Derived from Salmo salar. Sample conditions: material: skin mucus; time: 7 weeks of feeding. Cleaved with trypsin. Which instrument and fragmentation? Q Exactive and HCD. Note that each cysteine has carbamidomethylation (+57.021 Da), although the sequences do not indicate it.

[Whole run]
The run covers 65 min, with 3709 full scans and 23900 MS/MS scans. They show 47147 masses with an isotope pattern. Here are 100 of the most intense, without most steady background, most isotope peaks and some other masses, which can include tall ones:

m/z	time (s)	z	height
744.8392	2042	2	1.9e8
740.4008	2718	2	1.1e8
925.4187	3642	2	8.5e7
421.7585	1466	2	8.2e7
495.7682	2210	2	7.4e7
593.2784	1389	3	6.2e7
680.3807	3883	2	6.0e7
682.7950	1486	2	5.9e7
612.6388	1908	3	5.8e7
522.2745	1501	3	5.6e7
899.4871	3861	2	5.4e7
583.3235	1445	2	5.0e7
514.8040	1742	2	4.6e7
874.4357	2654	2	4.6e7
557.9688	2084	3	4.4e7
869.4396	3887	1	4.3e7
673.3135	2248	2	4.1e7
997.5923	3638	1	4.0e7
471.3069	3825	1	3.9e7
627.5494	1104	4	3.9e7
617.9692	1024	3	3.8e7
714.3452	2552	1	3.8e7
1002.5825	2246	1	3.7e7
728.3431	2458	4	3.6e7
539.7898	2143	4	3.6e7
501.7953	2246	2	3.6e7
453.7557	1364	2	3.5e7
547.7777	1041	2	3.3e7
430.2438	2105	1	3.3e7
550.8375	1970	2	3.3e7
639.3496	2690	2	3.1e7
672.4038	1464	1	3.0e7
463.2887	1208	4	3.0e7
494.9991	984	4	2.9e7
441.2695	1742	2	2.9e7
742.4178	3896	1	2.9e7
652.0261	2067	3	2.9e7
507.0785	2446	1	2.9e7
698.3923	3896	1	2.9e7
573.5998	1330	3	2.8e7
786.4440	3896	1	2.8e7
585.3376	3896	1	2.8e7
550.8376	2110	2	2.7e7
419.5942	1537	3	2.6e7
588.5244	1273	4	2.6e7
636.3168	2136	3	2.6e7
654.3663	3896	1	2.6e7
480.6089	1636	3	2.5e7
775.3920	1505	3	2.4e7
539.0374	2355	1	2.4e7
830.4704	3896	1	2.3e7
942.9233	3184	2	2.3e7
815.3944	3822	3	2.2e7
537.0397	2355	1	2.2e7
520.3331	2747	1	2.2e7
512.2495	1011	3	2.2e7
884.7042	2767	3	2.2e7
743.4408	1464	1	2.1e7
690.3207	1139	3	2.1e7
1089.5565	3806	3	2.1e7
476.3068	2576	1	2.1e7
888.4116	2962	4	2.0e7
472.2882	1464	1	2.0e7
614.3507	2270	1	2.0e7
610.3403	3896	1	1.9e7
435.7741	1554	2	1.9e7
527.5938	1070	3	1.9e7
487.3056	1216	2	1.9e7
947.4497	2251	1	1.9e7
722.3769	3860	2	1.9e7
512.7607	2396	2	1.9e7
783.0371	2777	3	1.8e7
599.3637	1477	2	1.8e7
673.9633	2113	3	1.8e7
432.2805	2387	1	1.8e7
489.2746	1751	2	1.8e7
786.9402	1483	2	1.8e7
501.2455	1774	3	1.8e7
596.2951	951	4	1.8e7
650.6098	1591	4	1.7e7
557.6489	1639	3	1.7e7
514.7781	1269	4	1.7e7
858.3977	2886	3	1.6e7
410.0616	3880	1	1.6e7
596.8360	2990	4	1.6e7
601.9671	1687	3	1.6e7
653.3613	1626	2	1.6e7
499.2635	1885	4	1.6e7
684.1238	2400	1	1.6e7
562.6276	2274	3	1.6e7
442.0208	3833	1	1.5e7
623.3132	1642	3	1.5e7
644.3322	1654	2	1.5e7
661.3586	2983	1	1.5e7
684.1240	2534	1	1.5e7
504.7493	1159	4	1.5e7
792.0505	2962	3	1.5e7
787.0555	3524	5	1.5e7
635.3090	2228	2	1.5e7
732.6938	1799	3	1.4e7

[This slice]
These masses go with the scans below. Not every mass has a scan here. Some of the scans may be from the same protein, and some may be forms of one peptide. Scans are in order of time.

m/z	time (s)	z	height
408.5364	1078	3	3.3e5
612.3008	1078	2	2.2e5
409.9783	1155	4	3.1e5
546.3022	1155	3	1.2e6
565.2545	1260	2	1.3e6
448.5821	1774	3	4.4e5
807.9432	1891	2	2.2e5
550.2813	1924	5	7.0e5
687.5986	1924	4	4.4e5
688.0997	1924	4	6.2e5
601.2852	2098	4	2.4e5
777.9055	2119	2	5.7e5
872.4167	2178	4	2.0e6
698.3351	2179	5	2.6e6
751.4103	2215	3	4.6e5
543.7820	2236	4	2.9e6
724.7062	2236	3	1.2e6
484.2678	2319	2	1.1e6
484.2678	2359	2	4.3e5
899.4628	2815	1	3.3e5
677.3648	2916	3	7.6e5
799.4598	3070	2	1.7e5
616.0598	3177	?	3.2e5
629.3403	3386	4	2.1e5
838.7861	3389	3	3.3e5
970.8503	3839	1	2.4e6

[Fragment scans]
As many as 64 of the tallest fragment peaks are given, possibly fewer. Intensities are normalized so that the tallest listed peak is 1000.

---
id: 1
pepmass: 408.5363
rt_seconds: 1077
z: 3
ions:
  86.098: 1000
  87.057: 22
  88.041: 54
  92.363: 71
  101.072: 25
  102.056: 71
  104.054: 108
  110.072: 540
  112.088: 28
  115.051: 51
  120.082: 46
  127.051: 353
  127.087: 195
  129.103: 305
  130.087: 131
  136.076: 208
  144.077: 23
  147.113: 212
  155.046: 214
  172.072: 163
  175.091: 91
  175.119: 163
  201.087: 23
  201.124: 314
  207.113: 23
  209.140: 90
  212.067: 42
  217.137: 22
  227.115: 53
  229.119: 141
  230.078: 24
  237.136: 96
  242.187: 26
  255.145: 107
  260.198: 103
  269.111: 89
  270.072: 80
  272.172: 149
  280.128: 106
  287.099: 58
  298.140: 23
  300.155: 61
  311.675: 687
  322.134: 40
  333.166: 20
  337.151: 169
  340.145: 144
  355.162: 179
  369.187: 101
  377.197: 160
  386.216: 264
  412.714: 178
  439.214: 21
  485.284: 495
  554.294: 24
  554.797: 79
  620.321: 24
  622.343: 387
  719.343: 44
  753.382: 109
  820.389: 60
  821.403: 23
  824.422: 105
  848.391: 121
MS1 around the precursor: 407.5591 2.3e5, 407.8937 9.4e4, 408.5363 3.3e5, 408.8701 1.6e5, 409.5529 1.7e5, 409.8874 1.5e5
Candidates, best first:
- GNDIAMHVNPR, probability 0.99
Peak labels: [(86.098, "imm(L/I)"), (87.057, "imm(N)"), (88.041, "imm(D)"), (104.054, "imm(M)"), (110.072, "imm(H)"), (112.088, "imm(R-NH3)"), (144.077, "a2"), (155.046, "b2-NH3"), (172.072, "b2"), (175.119, "y1"), (201.124, "internal DI-CO"), (209.140, "internal HV-CO"), (229.119, "internal DI"), (230.078, "internal ND"), (237.136, "internal HV"), (255.145, "y2-NH3"), (270.072, "b3-NH3"), (272.172, "y2"), (287.099, "b3"), (300.155, "internal DIA"), (311.675, "y5^2"), (340.145, "internal AMH"), (369.187, "y3-NH3"), (377.197, "y6^2"), (386.216, "y3"), (412.714, "y7^2"), (439.214, "internal AMHV"), (485.284, "y4"), (622.343, "y5"), (753.382, "y6"), (824.422, "y7")]

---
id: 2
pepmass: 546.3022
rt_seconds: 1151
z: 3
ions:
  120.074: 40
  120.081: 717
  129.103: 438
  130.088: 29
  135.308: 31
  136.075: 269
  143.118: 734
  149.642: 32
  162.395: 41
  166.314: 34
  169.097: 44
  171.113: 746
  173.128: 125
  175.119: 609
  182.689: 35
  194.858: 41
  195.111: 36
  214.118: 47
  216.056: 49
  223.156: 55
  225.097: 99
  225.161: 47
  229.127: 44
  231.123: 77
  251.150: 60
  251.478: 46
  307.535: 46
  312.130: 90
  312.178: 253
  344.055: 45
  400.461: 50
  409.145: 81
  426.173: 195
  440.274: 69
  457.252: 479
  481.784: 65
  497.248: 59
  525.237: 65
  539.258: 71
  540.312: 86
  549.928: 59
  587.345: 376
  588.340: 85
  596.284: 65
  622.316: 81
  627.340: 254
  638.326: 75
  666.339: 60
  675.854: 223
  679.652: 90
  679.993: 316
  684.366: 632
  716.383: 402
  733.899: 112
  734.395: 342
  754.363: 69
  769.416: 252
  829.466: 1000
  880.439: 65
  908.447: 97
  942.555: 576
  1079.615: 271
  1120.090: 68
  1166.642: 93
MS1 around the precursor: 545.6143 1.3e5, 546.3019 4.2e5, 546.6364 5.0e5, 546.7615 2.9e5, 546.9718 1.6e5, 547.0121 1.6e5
Candidates, best first:
- VAVNSSHILEFKHR, probability 0.99
Peak labels: [(120.081, "imm(F)"), (143.118, "a2"), (171.113, "b2"), (175.119, "y1"), (214.118, "internal VN"), (223.156, "internal HI-CO"), (225.097, "internal SH"), (251.150, "internal HI"), (312.130, "internal SSH"), (312.178, "y2"), (426.173, "internal NSSH"), (440.274, "y3"), (540.312, "y8^2"), (587.345, "y4"), (627.340, "y10^2"), (675.854, "y11-NH3^2"), (684.366, "y11^2"), (716.383, "y5"), (733.899, "y12^2"), (769.416, "y13^2"), (829.466, "y6"), (942.555, "y7"), (1079.615, "y8"), (1166.642, "y9")]

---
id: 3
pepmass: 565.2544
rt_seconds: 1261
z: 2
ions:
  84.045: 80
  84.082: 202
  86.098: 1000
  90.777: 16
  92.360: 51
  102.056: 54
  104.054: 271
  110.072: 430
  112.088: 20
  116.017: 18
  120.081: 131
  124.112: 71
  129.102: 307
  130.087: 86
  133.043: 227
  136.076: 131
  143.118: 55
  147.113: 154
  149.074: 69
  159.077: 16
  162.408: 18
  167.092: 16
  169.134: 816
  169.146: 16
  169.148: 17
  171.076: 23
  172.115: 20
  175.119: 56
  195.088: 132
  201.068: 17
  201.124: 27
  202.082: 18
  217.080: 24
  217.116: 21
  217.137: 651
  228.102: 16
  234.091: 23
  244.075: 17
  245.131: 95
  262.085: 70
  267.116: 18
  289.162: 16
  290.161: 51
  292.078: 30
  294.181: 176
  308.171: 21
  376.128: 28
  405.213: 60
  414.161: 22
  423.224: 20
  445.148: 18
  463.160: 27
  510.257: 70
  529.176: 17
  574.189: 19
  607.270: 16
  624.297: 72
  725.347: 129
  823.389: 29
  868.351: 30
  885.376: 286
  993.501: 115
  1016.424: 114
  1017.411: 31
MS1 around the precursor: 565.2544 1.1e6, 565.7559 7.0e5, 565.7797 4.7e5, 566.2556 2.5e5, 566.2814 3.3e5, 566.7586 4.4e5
Candidates, best first:
- IMCTNSEFK, probability 0.99
Peak labels: [(84.045, "imm(E-H2O)"), (84.082, "imm(K-NH3)"), (86.098, "imm(L/I)"), (102.056, "imm(E)"), (104.054, "imm(M)"), (120.081, "imm(F)"), (129.102, "y1-H2O"), (130.087, "y1-NH3"), (133.043, "imm(C(cam))"), (147.113, "y1"), (202.082, "internal NS"), (217.080, "internal SE"), (217.137, "a2"), (234.091, "internal CT-CO"), (244.075, "internal CT-H2O"), (245.131, "b2"), (262.085, "internal CT"), (292.078, "internal MC"), (294.181, "y2"), (376.128, "internal CTN"), (405.213, "y3-H2O"), (423.224, "y3"), (463.160, "internal CTNS"), (510.257, "y4"), (607.270, "y5-NH3"), (624.297, "y5"), (725.347, "y6"), (868.351, "y7-NH3"), (885.376, "y7"), (1016.424, "y8")]

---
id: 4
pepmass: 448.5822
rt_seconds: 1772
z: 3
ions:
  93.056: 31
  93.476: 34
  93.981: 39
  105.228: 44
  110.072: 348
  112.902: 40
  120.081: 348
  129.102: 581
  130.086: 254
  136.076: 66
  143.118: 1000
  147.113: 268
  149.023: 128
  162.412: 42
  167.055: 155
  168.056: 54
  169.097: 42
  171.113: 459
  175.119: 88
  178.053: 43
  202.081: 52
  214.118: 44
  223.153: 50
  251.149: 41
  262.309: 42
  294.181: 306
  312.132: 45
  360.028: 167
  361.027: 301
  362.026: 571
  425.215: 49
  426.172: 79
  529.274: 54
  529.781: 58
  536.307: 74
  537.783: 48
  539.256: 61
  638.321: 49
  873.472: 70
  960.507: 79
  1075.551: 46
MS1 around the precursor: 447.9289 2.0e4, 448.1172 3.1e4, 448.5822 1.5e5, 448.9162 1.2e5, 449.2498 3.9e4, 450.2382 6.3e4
Relative to scan 2, this peptide measures about 293.16 Da lighter. The peaks in common include that scan's b2. Shifted by that mass, divided by the ion's charge: that scan's y3 to 147.113 (y1 here), y4 to 294.181 (y2 here), y6 to 536.307 (y4 here), y9 to 873.472 (y7 here), y11^2 to 537.783 (y9^2 here).
Candidates, best first:
- VAVNSSHILEFK, probability 0.99
Peak labels: [(110.072, "imm(H)"), (120.081, "imm(F)"), (129.102, "y1-H2O"), (130.086, "y1-NH3"), (143.118, "a2"), (147.113, "y1"), (171.113, "b2"), (202.081, "internal NS"), (214.118, "internal VN"), (223.153, "internal HI-CO"), (251.149, "internal HI"), (294.181, "y2"), (312.132, "internal SSH"), (425.215, "internal SSHI"), (426.172, "internal NSSH"), (529.274, "y9-NH3^2"), (529.781, "y9-NH3^2 13C"), (536.307, "y4"), (537.783, "y9^2"), (873.472, "y7"), (960.507, "y8")]

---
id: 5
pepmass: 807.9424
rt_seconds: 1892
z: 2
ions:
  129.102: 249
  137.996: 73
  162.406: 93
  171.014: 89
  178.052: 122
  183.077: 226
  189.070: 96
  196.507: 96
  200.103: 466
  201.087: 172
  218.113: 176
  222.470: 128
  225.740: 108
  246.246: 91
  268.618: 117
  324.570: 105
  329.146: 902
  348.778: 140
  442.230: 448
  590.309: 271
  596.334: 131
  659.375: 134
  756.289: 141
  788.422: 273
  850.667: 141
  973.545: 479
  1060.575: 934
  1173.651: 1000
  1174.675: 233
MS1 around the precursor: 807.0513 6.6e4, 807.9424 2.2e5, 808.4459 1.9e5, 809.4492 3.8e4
Candidates, best first:
- [Acetyl]-SAQIISGKEVSAQVR, probability 0.99
Peak labels: [(183.077, "b2-H2O"), (200.103, "internal AQ"), (201.087, "b2"), (329.146, "b3"), (442.230, "b4"), (659.375, "y6"), (788.422, "y7"), (973.545, "y9"), (1060.575, "y10"), (1173.651, "y11")]

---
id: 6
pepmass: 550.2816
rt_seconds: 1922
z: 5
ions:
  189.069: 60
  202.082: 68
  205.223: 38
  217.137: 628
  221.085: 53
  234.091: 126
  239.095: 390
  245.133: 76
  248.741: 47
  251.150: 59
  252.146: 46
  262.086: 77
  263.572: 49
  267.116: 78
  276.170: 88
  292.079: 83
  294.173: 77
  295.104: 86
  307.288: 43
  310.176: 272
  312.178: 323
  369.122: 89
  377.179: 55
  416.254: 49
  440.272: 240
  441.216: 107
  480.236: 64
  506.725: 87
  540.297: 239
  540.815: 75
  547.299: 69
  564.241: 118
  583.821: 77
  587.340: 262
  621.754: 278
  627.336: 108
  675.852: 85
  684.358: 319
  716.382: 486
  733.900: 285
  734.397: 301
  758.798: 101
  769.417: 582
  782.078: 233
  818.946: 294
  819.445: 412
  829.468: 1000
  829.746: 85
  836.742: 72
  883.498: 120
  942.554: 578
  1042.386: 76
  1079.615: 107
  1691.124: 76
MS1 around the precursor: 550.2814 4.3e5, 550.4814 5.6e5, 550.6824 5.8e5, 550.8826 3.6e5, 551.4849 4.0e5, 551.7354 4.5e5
Relative to scan 2, this peptide measures about 1110.49 Da heavier. The peaks in common include that scan's y5, y6, y7, y8, y10^2, y11^2, y12^2 and y13^2.
Candidates, best first:
- IMCTNSEFKVAVNSSHILEFKHR, probability 0.99
Peak labels: [(202.082, "internal NS"), (217.137, "a2"), (234.091, "internal CT-CO"), (245.133, "b2"), (251.150, "internal HI"), (262.086, "internal CT"), (276.170, "internal FK"), (292.079, "internal MC"), (294.173, "y4^2"), (312.178, "y2"), (440.272, "y3"), (583.821, "y9^2"), (587.340, "y4"), (627.336, "y10^2"), (675.852, "y11-NH3^2"), (684.358, "y11^2"), (716.382, "y5"), (733.900, "y12^2"), (734.397, "y12^2 13C"), (769.417, "y13^2"), (818.946, "y14^2"), (819.445, "y14^2 13C"), (829.468, "y6"), (942.554, "y7"), (1079.615, "y8")]

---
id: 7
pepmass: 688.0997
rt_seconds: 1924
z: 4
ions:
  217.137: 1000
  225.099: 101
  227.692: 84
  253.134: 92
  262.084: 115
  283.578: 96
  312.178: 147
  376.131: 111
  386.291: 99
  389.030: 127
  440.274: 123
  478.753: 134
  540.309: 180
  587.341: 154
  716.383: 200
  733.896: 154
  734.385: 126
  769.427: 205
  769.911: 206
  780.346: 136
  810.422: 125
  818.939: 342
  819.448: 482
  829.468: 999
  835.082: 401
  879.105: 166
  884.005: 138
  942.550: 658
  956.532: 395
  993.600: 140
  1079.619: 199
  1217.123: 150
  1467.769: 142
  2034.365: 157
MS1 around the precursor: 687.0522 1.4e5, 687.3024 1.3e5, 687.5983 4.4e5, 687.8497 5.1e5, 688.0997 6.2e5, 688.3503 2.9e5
Candidates, best first:
- IMCTNSEFKVAVNSSHILEFKHR as its M+2 isotope, probability 0.95
Peak labels: [(217.137, "a2"), (225.099, "internal SH"), (262.084, "internal CT"), (312.178, "y2"), (376.131, "internal CTN"), (440.274, "y3"), (540.309, "y8^2"), (587.341, "y4"), (716.383, "y5"), (733.896, "y12^2"), (829.468, "y6"), (835.082, "y21^3"), (942.550, "y7"), (956.532, "y16^2"), (1079.619, "y8")]

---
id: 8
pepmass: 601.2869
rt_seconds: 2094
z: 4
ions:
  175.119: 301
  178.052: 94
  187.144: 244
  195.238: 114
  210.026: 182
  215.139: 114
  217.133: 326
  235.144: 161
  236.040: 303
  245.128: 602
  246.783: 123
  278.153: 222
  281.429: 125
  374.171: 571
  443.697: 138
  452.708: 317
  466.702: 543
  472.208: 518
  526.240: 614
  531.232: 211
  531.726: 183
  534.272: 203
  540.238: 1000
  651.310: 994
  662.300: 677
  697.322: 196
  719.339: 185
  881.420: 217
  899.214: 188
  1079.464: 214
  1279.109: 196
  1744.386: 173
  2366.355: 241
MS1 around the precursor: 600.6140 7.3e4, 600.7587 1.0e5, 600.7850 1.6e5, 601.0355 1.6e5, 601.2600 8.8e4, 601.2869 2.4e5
Candidates, best first:
- EEREHNHFPFIQGQPFEMK as its M+2 isotope, probability 0.90
Peak labels: [(278.153, "y2"), (374.171, "internal PFE"), (466.702, "b7^2"), (531.232, "b8-H2O^2"), (531.726, "b8-NH3^2"), (540.238, "b8^2"), (651.310, "y5"), (662.300, "b10^2"), (1079.464, "b8")]

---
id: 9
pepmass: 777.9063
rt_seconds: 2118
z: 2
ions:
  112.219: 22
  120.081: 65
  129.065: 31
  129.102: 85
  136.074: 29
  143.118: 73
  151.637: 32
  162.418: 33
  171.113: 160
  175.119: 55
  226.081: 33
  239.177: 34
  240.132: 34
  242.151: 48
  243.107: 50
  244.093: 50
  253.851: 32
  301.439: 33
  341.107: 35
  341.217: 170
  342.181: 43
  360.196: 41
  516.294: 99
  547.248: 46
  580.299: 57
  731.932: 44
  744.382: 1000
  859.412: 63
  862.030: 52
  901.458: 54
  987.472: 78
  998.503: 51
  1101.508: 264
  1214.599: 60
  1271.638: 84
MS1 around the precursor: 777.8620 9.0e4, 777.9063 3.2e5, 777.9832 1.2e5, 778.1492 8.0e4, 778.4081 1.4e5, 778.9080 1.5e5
Candidates, best first:
- VAIGINQDPMGVQGR, probability 0.99
Peak labels: [(143.118, "a2"), (171.113, "b2"), (175.119, "y1"), (242.151, "internal AIG"), (243.107, "internal NQ"), (244.093, "internal QD"), (341.217, "b4"), (342.181, "internal GVQG"), (360.196, "y3"), (516.294, "y5"), (744.382, "y7"), (859.412, "y8"), (987.472, "y9"), (1101.508, "y10"), (1214.599, "y11"), (1271.638, "y12")]

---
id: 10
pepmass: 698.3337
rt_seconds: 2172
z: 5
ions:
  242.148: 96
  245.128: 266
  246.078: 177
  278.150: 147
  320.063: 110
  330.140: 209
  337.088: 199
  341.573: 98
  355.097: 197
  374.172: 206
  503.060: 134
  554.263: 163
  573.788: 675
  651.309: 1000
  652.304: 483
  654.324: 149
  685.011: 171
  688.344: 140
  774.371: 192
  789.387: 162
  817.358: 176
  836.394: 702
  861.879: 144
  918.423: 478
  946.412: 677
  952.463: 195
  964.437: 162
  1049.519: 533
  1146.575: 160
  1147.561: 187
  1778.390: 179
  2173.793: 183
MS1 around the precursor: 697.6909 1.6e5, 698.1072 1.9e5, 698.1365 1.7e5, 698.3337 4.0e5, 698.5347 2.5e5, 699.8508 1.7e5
Candidates, best first:
- NSQIGNTWGKEEREHNHFPFIQGQPFEMK as its M+2 isotope, probability 0.30
- NSQIGNTWGKEEREHN[Deamidated]HFPFIQGQPFEMK as its M+1 isotope, probability 0.15
- NSQIGN[Deamidated]TWGKEEREHNHFPFIQGQPFEMK as its M+1 isotope, probability 0.10
Peak labels for the leading candidate: [(278.150, "y2"), (330.140, "b3"), (554.263, "y4"), (651.309, "y5"), (836.394, "y7"), (964.437, "y8")]

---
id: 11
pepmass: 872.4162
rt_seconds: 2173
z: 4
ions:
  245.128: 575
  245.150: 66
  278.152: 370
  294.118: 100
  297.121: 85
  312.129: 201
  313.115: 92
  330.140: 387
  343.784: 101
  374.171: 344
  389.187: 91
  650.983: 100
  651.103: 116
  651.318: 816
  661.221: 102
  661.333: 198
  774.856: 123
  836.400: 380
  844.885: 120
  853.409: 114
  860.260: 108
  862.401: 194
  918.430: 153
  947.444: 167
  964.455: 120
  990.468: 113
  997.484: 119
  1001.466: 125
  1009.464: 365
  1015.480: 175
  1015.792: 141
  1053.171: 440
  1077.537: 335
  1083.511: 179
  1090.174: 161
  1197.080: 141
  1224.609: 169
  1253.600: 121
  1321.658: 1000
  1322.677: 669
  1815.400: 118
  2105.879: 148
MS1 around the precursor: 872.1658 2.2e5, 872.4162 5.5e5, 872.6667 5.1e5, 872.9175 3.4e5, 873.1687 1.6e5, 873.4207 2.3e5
Candidates, best first:
- NSQIGNTWGKEEREHNHFPFIQGQPFEMK as its M+1 isotope, probability 0.90
Peak labels: [(245.128, "internal FP"), (278.152, "y2"), (312.129, "b3-H2O"), (313.115, "b3-NH3"), (330.140, "b3"), (374.171, "internal PFE"), (389.187, "y3-H2O"), (651.318, "y5"), (661.333, "y11^2"), (836.400, "y7"), (964.455, "y8"), (1009.464, "b17^2"), (1077.537, "y9"), (1224.609, "y10"), (1321.658, "y11")]

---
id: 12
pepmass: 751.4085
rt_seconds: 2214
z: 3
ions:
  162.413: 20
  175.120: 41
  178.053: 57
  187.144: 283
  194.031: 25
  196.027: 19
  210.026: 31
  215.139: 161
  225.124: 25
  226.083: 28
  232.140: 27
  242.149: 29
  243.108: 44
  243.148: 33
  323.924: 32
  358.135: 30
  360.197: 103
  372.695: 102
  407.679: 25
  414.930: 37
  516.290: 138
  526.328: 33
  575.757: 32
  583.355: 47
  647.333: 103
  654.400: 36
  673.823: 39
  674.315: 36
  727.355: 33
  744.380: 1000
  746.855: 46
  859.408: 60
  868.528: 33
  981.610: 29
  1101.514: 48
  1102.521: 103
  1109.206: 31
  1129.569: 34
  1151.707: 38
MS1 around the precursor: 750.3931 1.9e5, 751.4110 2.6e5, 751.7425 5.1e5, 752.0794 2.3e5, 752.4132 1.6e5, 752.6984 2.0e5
Relative to scan 9, the neutral mass is about 697.41 Da heavier. Recurring here: scan 9's y1, y3, y5, y7, y8 and y10. Shifted by that mass: that scan's b2 to 868.528 (b8 here).
Candidates, best first:
- TILQNKVAIGINQDPMGVQGR, probability 0.99
Peak labels: [(175.120, "y1"), (187.144, "a2"), (215.139, "b2"), (232.140, "y2"), (242.149, "internal LQ"), (243.108, "internal QN"), (358.135, "internal NQD"), (360.197, "y3"), (372.695, "y7^2"), (516.290, "y5"), (647.333, "y6"), (727.355, "y7-NH3"), (744.380, "y7"), (859.408, "y8"), (868.528, "b8"), (981.610, "b9"), (1101.514, "y10"), (1151.707, "b11")]

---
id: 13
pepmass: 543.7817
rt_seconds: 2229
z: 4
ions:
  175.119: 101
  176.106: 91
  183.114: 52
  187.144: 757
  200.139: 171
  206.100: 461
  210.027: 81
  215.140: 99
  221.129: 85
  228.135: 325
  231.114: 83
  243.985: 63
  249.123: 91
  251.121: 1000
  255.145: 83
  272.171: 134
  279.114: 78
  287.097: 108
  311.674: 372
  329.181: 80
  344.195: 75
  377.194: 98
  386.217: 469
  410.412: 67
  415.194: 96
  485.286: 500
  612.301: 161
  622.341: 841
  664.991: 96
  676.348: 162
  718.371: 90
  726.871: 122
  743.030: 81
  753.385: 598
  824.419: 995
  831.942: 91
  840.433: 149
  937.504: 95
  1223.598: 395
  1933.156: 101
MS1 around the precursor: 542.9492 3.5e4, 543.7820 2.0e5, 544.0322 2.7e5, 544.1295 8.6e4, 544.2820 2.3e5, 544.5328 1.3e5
Relative to scan 1, this peptide measures about 948.51 Da heavier. Shared peaks include scan 1's y2, y3, y4, y5, y5^2, y6, y6^2 and y7.
Candidates, best first:
- MFTINLTKGNDIAMHVNPR, probability 0.99
Peak labels: [(175.119, "y1"), (187.144, "internal TI-CO"), (200.139, "internal IN-CO"), (215.140, "internal TI"), (221.129, "internal FT-CO"), (228.135, "internal IN"), (231.114, "internal FT-H2O"), (249.123, "internal FT"), (251.121, "a2"), (255.145, "y2-NH3"), (272.171, "y2"), (279.114, "b2"), (287.097, "internal GND"), (311.674, "y5^2"), (329.181, "internal TIN"), (377.194, "y6^2"), (386.217, "y3"), (415.194, "internal KGND"), (485.286, "y4"), (612.301, "y11^2"), (622.341, "y5"), (676.348, "y12^2"), (718.371, "y13-NH3^2"), (726.871, "y13^2"), (753.385, "y6"), (824.419, "y7"), (840.433, "y15^2"), (937.504, "y8"), (1223.598, "y11")]

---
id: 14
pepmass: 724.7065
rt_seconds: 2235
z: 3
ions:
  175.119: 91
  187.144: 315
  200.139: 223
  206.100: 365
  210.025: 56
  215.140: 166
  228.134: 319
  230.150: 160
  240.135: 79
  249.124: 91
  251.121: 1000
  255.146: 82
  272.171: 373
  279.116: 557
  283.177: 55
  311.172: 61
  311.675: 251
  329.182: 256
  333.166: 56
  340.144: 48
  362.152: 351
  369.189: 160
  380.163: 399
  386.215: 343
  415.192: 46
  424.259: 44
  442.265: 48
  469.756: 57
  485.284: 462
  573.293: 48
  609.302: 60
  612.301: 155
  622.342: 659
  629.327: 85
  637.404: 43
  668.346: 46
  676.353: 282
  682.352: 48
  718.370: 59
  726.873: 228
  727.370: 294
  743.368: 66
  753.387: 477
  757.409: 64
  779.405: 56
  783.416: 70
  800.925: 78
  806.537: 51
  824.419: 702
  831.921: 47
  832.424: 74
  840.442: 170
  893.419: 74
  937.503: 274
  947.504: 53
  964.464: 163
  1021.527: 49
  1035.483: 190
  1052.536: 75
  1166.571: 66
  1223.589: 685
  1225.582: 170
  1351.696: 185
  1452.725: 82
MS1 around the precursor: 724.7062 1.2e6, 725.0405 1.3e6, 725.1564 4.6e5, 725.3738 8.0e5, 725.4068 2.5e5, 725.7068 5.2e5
Same neutral mass as scan 13, at another charge and at about the same time. Shared peaks include scan 13's y6, y7, y8, y11, y11^2, y12^2, y13^2 and y15^2.
Candidates, best first:
- MFTINLTKGNDIAMHVNPR, probability 0.99
Peak labels: [(175.119, "y1"), (187.144, "internal TI-CO"), (200.139, "internal IN-CO"), (215.140, "internal TI"), (228.134, "internal IN"), (230.150, "internal TK"), (249.124, "internal FT"), (251.121, "a2"), (255.146, "y2-NH3"), (272.171, "y2"), (279.116, "b2"), (311.172, "internal VNP"), (311.675, "y5^2"), (329.182, "internal TIN"), (340.144, "internal AMH"), (362.152, "b3-H2O"), (369.189, "y3-NH3"), (380.163, "b3"), (386.215, "y3"), (415.192, "internal KGND"), (442.265, "internal TINL"), (485.284, "y4"), (609.302, "b11-H2O^2"), (612.301, "y11^2"), (622.342, "y5"), (676.353, "y12^2"), (726.873, "y13^2"), (727.370, "y13^2 13C"), (753.387, "y6"), (783.416, "y14^2"), (824.419, "y7"), (831.921, "y15-NH3^2"), (832.424, "y15-NH3^2 13C"), (840.442, "y15^2"), (937.503, "y8"), (947.504, "y17^2"), (1052.536, "y9"), (1166.571, "y10"), (1223.589, "y11"), (1351.696, "y12"), (1452.725, "y13")]

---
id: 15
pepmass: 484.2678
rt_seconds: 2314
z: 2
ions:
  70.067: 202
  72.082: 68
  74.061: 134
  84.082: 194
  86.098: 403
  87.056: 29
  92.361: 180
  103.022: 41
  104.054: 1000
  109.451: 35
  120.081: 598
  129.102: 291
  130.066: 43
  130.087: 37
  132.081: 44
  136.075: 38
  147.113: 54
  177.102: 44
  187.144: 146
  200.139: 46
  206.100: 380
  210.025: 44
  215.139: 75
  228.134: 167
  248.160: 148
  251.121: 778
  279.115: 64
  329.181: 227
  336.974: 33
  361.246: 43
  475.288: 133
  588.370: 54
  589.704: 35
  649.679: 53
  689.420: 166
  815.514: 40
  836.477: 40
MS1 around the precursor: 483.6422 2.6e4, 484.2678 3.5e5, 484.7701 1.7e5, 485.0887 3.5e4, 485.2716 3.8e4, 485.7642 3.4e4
Candidates, best first:
- MFTINLTK, probability 0.50
- MFTLNLTK, probability 0.50
Peak labels for the leading candidate: [(84.082, "imm(K-NH3)"), (86.098, "imm(L/I)"), (87.056, "imm(N)"), (104.054, "imm(M)"), (120.081, "imm(F)"), (129.102, "y1-H2O"), (130.087, "y1-NH3"), (147.113, "y1"), (187.144, "internal TI-CO"), (200.139, "internal IN-CO"), (215.139, "internal TI"), (228.134, "internal IN"), (248.160, "y2"), (251.121, "a2"), (279.115, "b2"), (329.181, "internal TIN"), (361.246, "y3"), (475.288, "y4"), (588.370, "y5"), (689.420, "y6")]

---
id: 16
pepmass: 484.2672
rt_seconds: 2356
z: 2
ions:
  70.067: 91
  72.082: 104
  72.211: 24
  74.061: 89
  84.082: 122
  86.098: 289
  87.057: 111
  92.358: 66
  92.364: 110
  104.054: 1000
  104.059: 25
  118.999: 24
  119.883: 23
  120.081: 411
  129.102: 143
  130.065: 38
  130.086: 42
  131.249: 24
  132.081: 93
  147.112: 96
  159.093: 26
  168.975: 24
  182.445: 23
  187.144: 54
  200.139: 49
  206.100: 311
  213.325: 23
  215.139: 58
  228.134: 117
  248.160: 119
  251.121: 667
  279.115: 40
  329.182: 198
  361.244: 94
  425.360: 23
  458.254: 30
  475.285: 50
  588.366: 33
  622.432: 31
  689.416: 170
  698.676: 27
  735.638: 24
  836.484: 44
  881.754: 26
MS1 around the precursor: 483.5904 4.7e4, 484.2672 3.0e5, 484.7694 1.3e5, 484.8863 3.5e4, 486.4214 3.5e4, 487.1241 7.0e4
Candidates, best first:
- MFTINLTK, probability 0.50
- MFTLNLTK, probability 0.50
Peak labels for the leading candidate: [(86.098, "imm(L/I)"), (104.054, "imm(M)"), (120.081, "imm(F)"), (129.102, "y1-H2O"), (130.086, "y1-NH3"), (147.112, "y1"), (187.144, "internal TI-CO"), (200.139, "internal IN-CO"), (215.139, "internal TI"), (228.134, "internal IN"), (248.160, "y2"), (251.121, "a2"), (279.115, "b2"), (329.182, "internal TIN"), (361.244, "y3"), (458.254, "y4-NH3"), (475.285, "y4"), (588.366, "y5"), (689.416, "y6"), (836.484, "y7")]

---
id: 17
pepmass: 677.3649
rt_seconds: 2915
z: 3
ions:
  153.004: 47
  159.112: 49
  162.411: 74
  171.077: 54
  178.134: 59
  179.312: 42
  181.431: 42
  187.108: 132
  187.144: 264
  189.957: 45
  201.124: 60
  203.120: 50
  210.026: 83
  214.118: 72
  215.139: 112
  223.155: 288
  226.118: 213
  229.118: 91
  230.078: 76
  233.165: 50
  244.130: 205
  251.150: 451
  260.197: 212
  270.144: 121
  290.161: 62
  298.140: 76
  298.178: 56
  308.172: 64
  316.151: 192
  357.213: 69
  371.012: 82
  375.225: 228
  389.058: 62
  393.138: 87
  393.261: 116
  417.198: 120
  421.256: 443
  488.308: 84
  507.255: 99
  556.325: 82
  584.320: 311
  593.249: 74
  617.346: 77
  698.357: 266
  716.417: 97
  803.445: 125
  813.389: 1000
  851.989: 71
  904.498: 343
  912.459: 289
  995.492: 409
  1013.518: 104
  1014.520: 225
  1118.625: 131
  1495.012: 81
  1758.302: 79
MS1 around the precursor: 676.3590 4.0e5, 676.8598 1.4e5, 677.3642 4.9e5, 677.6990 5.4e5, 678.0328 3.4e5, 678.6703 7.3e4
Candidates, best first:
- HLGIYNDVTLTSVEIDKL, probability 0.99
Peak labels: [(159.112, "internal SV-CO"), (187.108, "internal SV"), (187.144, "internal TL-CO"), (201.124, "internal VT"), (215.139, "internal TL"), (223.155, "a2"), (229.118, "internal VE"), (230.078, "internal ND"), (244.130, "internal DK"), (251.150, "b2"), (260.197, "y2"), (290.161, "b3-H2O"), (298.140, "internal DVT-H2O"), (308.172, "b3"), (316.151, "internal DVT"), (357.213, "y3-H2O"), (375.225, "y3"), (393.138, "internal YND"), (393.261, "a4"), (417.198, "internal TSVE"), (421.256, "b4"), (488.308, "y4"), (507.255, "b9^2"), (556.325, "a5"), (584.320, "b5"), (617.346, "y5"), (698.357, "b6"), (716.417, "y6"), (803.445, "y7"), (813.389, "b7"), (904.498, "y8"), (912.459, "b8"), (995.492, "b9-H2O"), (1013.518, "b9"), (1118.625, "y10")]

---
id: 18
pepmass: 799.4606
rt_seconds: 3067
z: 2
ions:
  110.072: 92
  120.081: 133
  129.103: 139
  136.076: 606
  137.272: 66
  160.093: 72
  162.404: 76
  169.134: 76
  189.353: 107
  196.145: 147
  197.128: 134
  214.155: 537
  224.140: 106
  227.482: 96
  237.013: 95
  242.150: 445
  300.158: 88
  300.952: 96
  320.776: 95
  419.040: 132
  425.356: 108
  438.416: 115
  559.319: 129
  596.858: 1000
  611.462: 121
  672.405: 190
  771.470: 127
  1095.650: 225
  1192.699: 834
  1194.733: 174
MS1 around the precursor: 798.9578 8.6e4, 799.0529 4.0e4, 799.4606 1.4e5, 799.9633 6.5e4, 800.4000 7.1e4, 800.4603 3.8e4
Candidates, best first: unassigned

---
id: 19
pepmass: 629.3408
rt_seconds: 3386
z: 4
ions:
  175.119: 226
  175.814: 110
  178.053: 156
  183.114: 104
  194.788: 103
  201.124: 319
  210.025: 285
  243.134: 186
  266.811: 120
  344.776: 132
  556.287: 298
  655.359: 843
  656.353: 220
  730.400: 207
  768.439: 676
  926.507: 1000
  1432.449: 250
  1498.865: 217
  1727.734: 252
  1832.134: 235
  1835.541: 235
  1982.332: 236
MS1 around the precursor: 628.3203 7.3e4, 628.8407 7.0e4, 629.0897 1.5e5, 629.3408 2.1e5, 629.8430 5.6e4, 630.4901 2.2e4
Candidates, best first:
- SGIEVFWRPLSDKASALVFFSR as its M+2 isotope, probability 0.60
Peak labels: [(175.119, "y1"), (183.114, "internal LS-H2O"), (201.124, "internal LS"), (243.134, "internal IE"), (556.287, "y4"), (655.359, "y5"), (768.439, "y6"), (926.507, "y8")]

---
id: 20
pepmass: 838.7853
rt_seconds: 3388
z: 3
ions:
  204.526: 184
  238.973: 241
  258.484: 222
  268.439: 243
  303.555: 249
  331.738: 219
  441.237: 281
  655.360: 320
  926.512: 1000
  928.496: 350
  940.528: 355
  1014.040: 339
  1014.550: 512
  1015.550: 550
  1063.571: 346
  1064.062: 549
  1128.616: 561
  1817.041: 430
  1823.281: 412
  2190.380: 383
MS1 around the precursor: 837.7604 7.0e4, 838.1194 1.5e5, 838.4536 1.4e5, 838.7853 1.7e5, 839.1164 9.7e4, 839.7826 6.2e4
Candidates, best first:
- SGIEVFWRPLSDKASALVFFSR as its M+2 isotope, probability 0.60
Peak labels: [(655.360, "y5"), (926.512, "y8"), (940.528, "y16^2"), (1014.040, "y17^2"), (1014.550, "y17^2 13C"), (1063.571, "y18^2")]

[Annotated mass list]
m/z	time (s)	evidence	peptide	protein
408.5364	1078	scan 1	GNDIAMHVNPR	LEG3
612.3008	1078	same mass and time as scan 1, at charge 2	GNDIAMHVNPR	LEG3
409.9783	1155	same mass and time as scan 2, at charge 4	VAVNSSHILEFKHR	LEG3
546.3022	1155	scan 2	VAVNSSHILEFKHR	LEG3
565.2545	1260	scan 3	IMCTNSEFK	LEG3
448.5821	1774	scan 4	VAVNSSHILEFK	LEG3
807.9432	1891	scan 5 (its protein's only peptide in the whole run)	[Acetyl]-SAQIISGKEVSAQVR	mthfd1b (rests on one peptide)
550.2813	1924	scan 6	IMCTNSEFKVAVNSSHILEFKHR	LEG3
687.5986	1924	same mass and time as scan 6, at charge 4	IMCTNSEFKVAVNSSHILEFKHR	LEG3
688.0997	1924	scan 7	IMCTNSEFKVAVNSSHILEFKHR as its M+2 isotope	LEG3
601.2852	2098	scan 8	EEREHNHFPFIQGQPFEMK as its M+2 isotope	LEG3
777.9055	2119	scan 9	VAIGINQDPMGVQGR	NAGAB
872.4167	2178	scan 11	NSQIGNTWGKEEREHNHFPFIQGQPFEMK as its M+1 isotope	LEG3
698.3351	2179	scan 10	NSQIGNTWGKEEREHNHFPFIQGQPFEMK as its M+2 isotope (only a guess)	LEG3, if the peptide is right
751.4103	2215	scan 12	TILQNKVAIGINQDPMGVQGR	NAGAB
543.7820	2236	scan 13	MFTINLTKGNDIAMHVNPR	LEG3
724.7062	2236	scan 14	MFTINLTKGNDIAMHVNPR	LEG3
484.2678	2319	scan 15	MFTINLTK (I or L uncertain)	LEG3
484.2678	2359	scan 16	MFTINLTK (I or L uncertain)	LEG3
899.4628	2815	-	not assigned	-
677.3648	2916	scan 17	HLGIYNDVTLTSVEIDKL	LEG3
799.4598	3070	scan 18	not assigned	-
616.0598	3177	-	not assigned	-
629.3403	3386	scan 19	SGIEVFWRPLSDKASALVFFSR as its M+2 isotope (uncertain)	NAGAB, if the peptide is right
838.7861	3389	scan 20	SGIEVFWRPLSDKASALVFFSR as its M+2 isotope (uncertain)	NAGAB, if the peptide is right
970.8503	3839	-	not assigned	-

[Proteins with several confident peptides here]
- Scans 1, 2, 3, 4, 6, 7, 8, 11, 13, 14, 15, 16 and 17: 10 peptides of Galectin (LEG3, B5X815). These scans cover residues 164-182, 194-245 and 254-271 of its 271 residues. Scan 10 may belong here too.
- Scans 9 and 12: 2 peptides of Alpha-galactosidase (NAGAB, C0HAA7). These scans cover residues 297-317 of its 435 residues. Scans 19 and 20 may belong here too.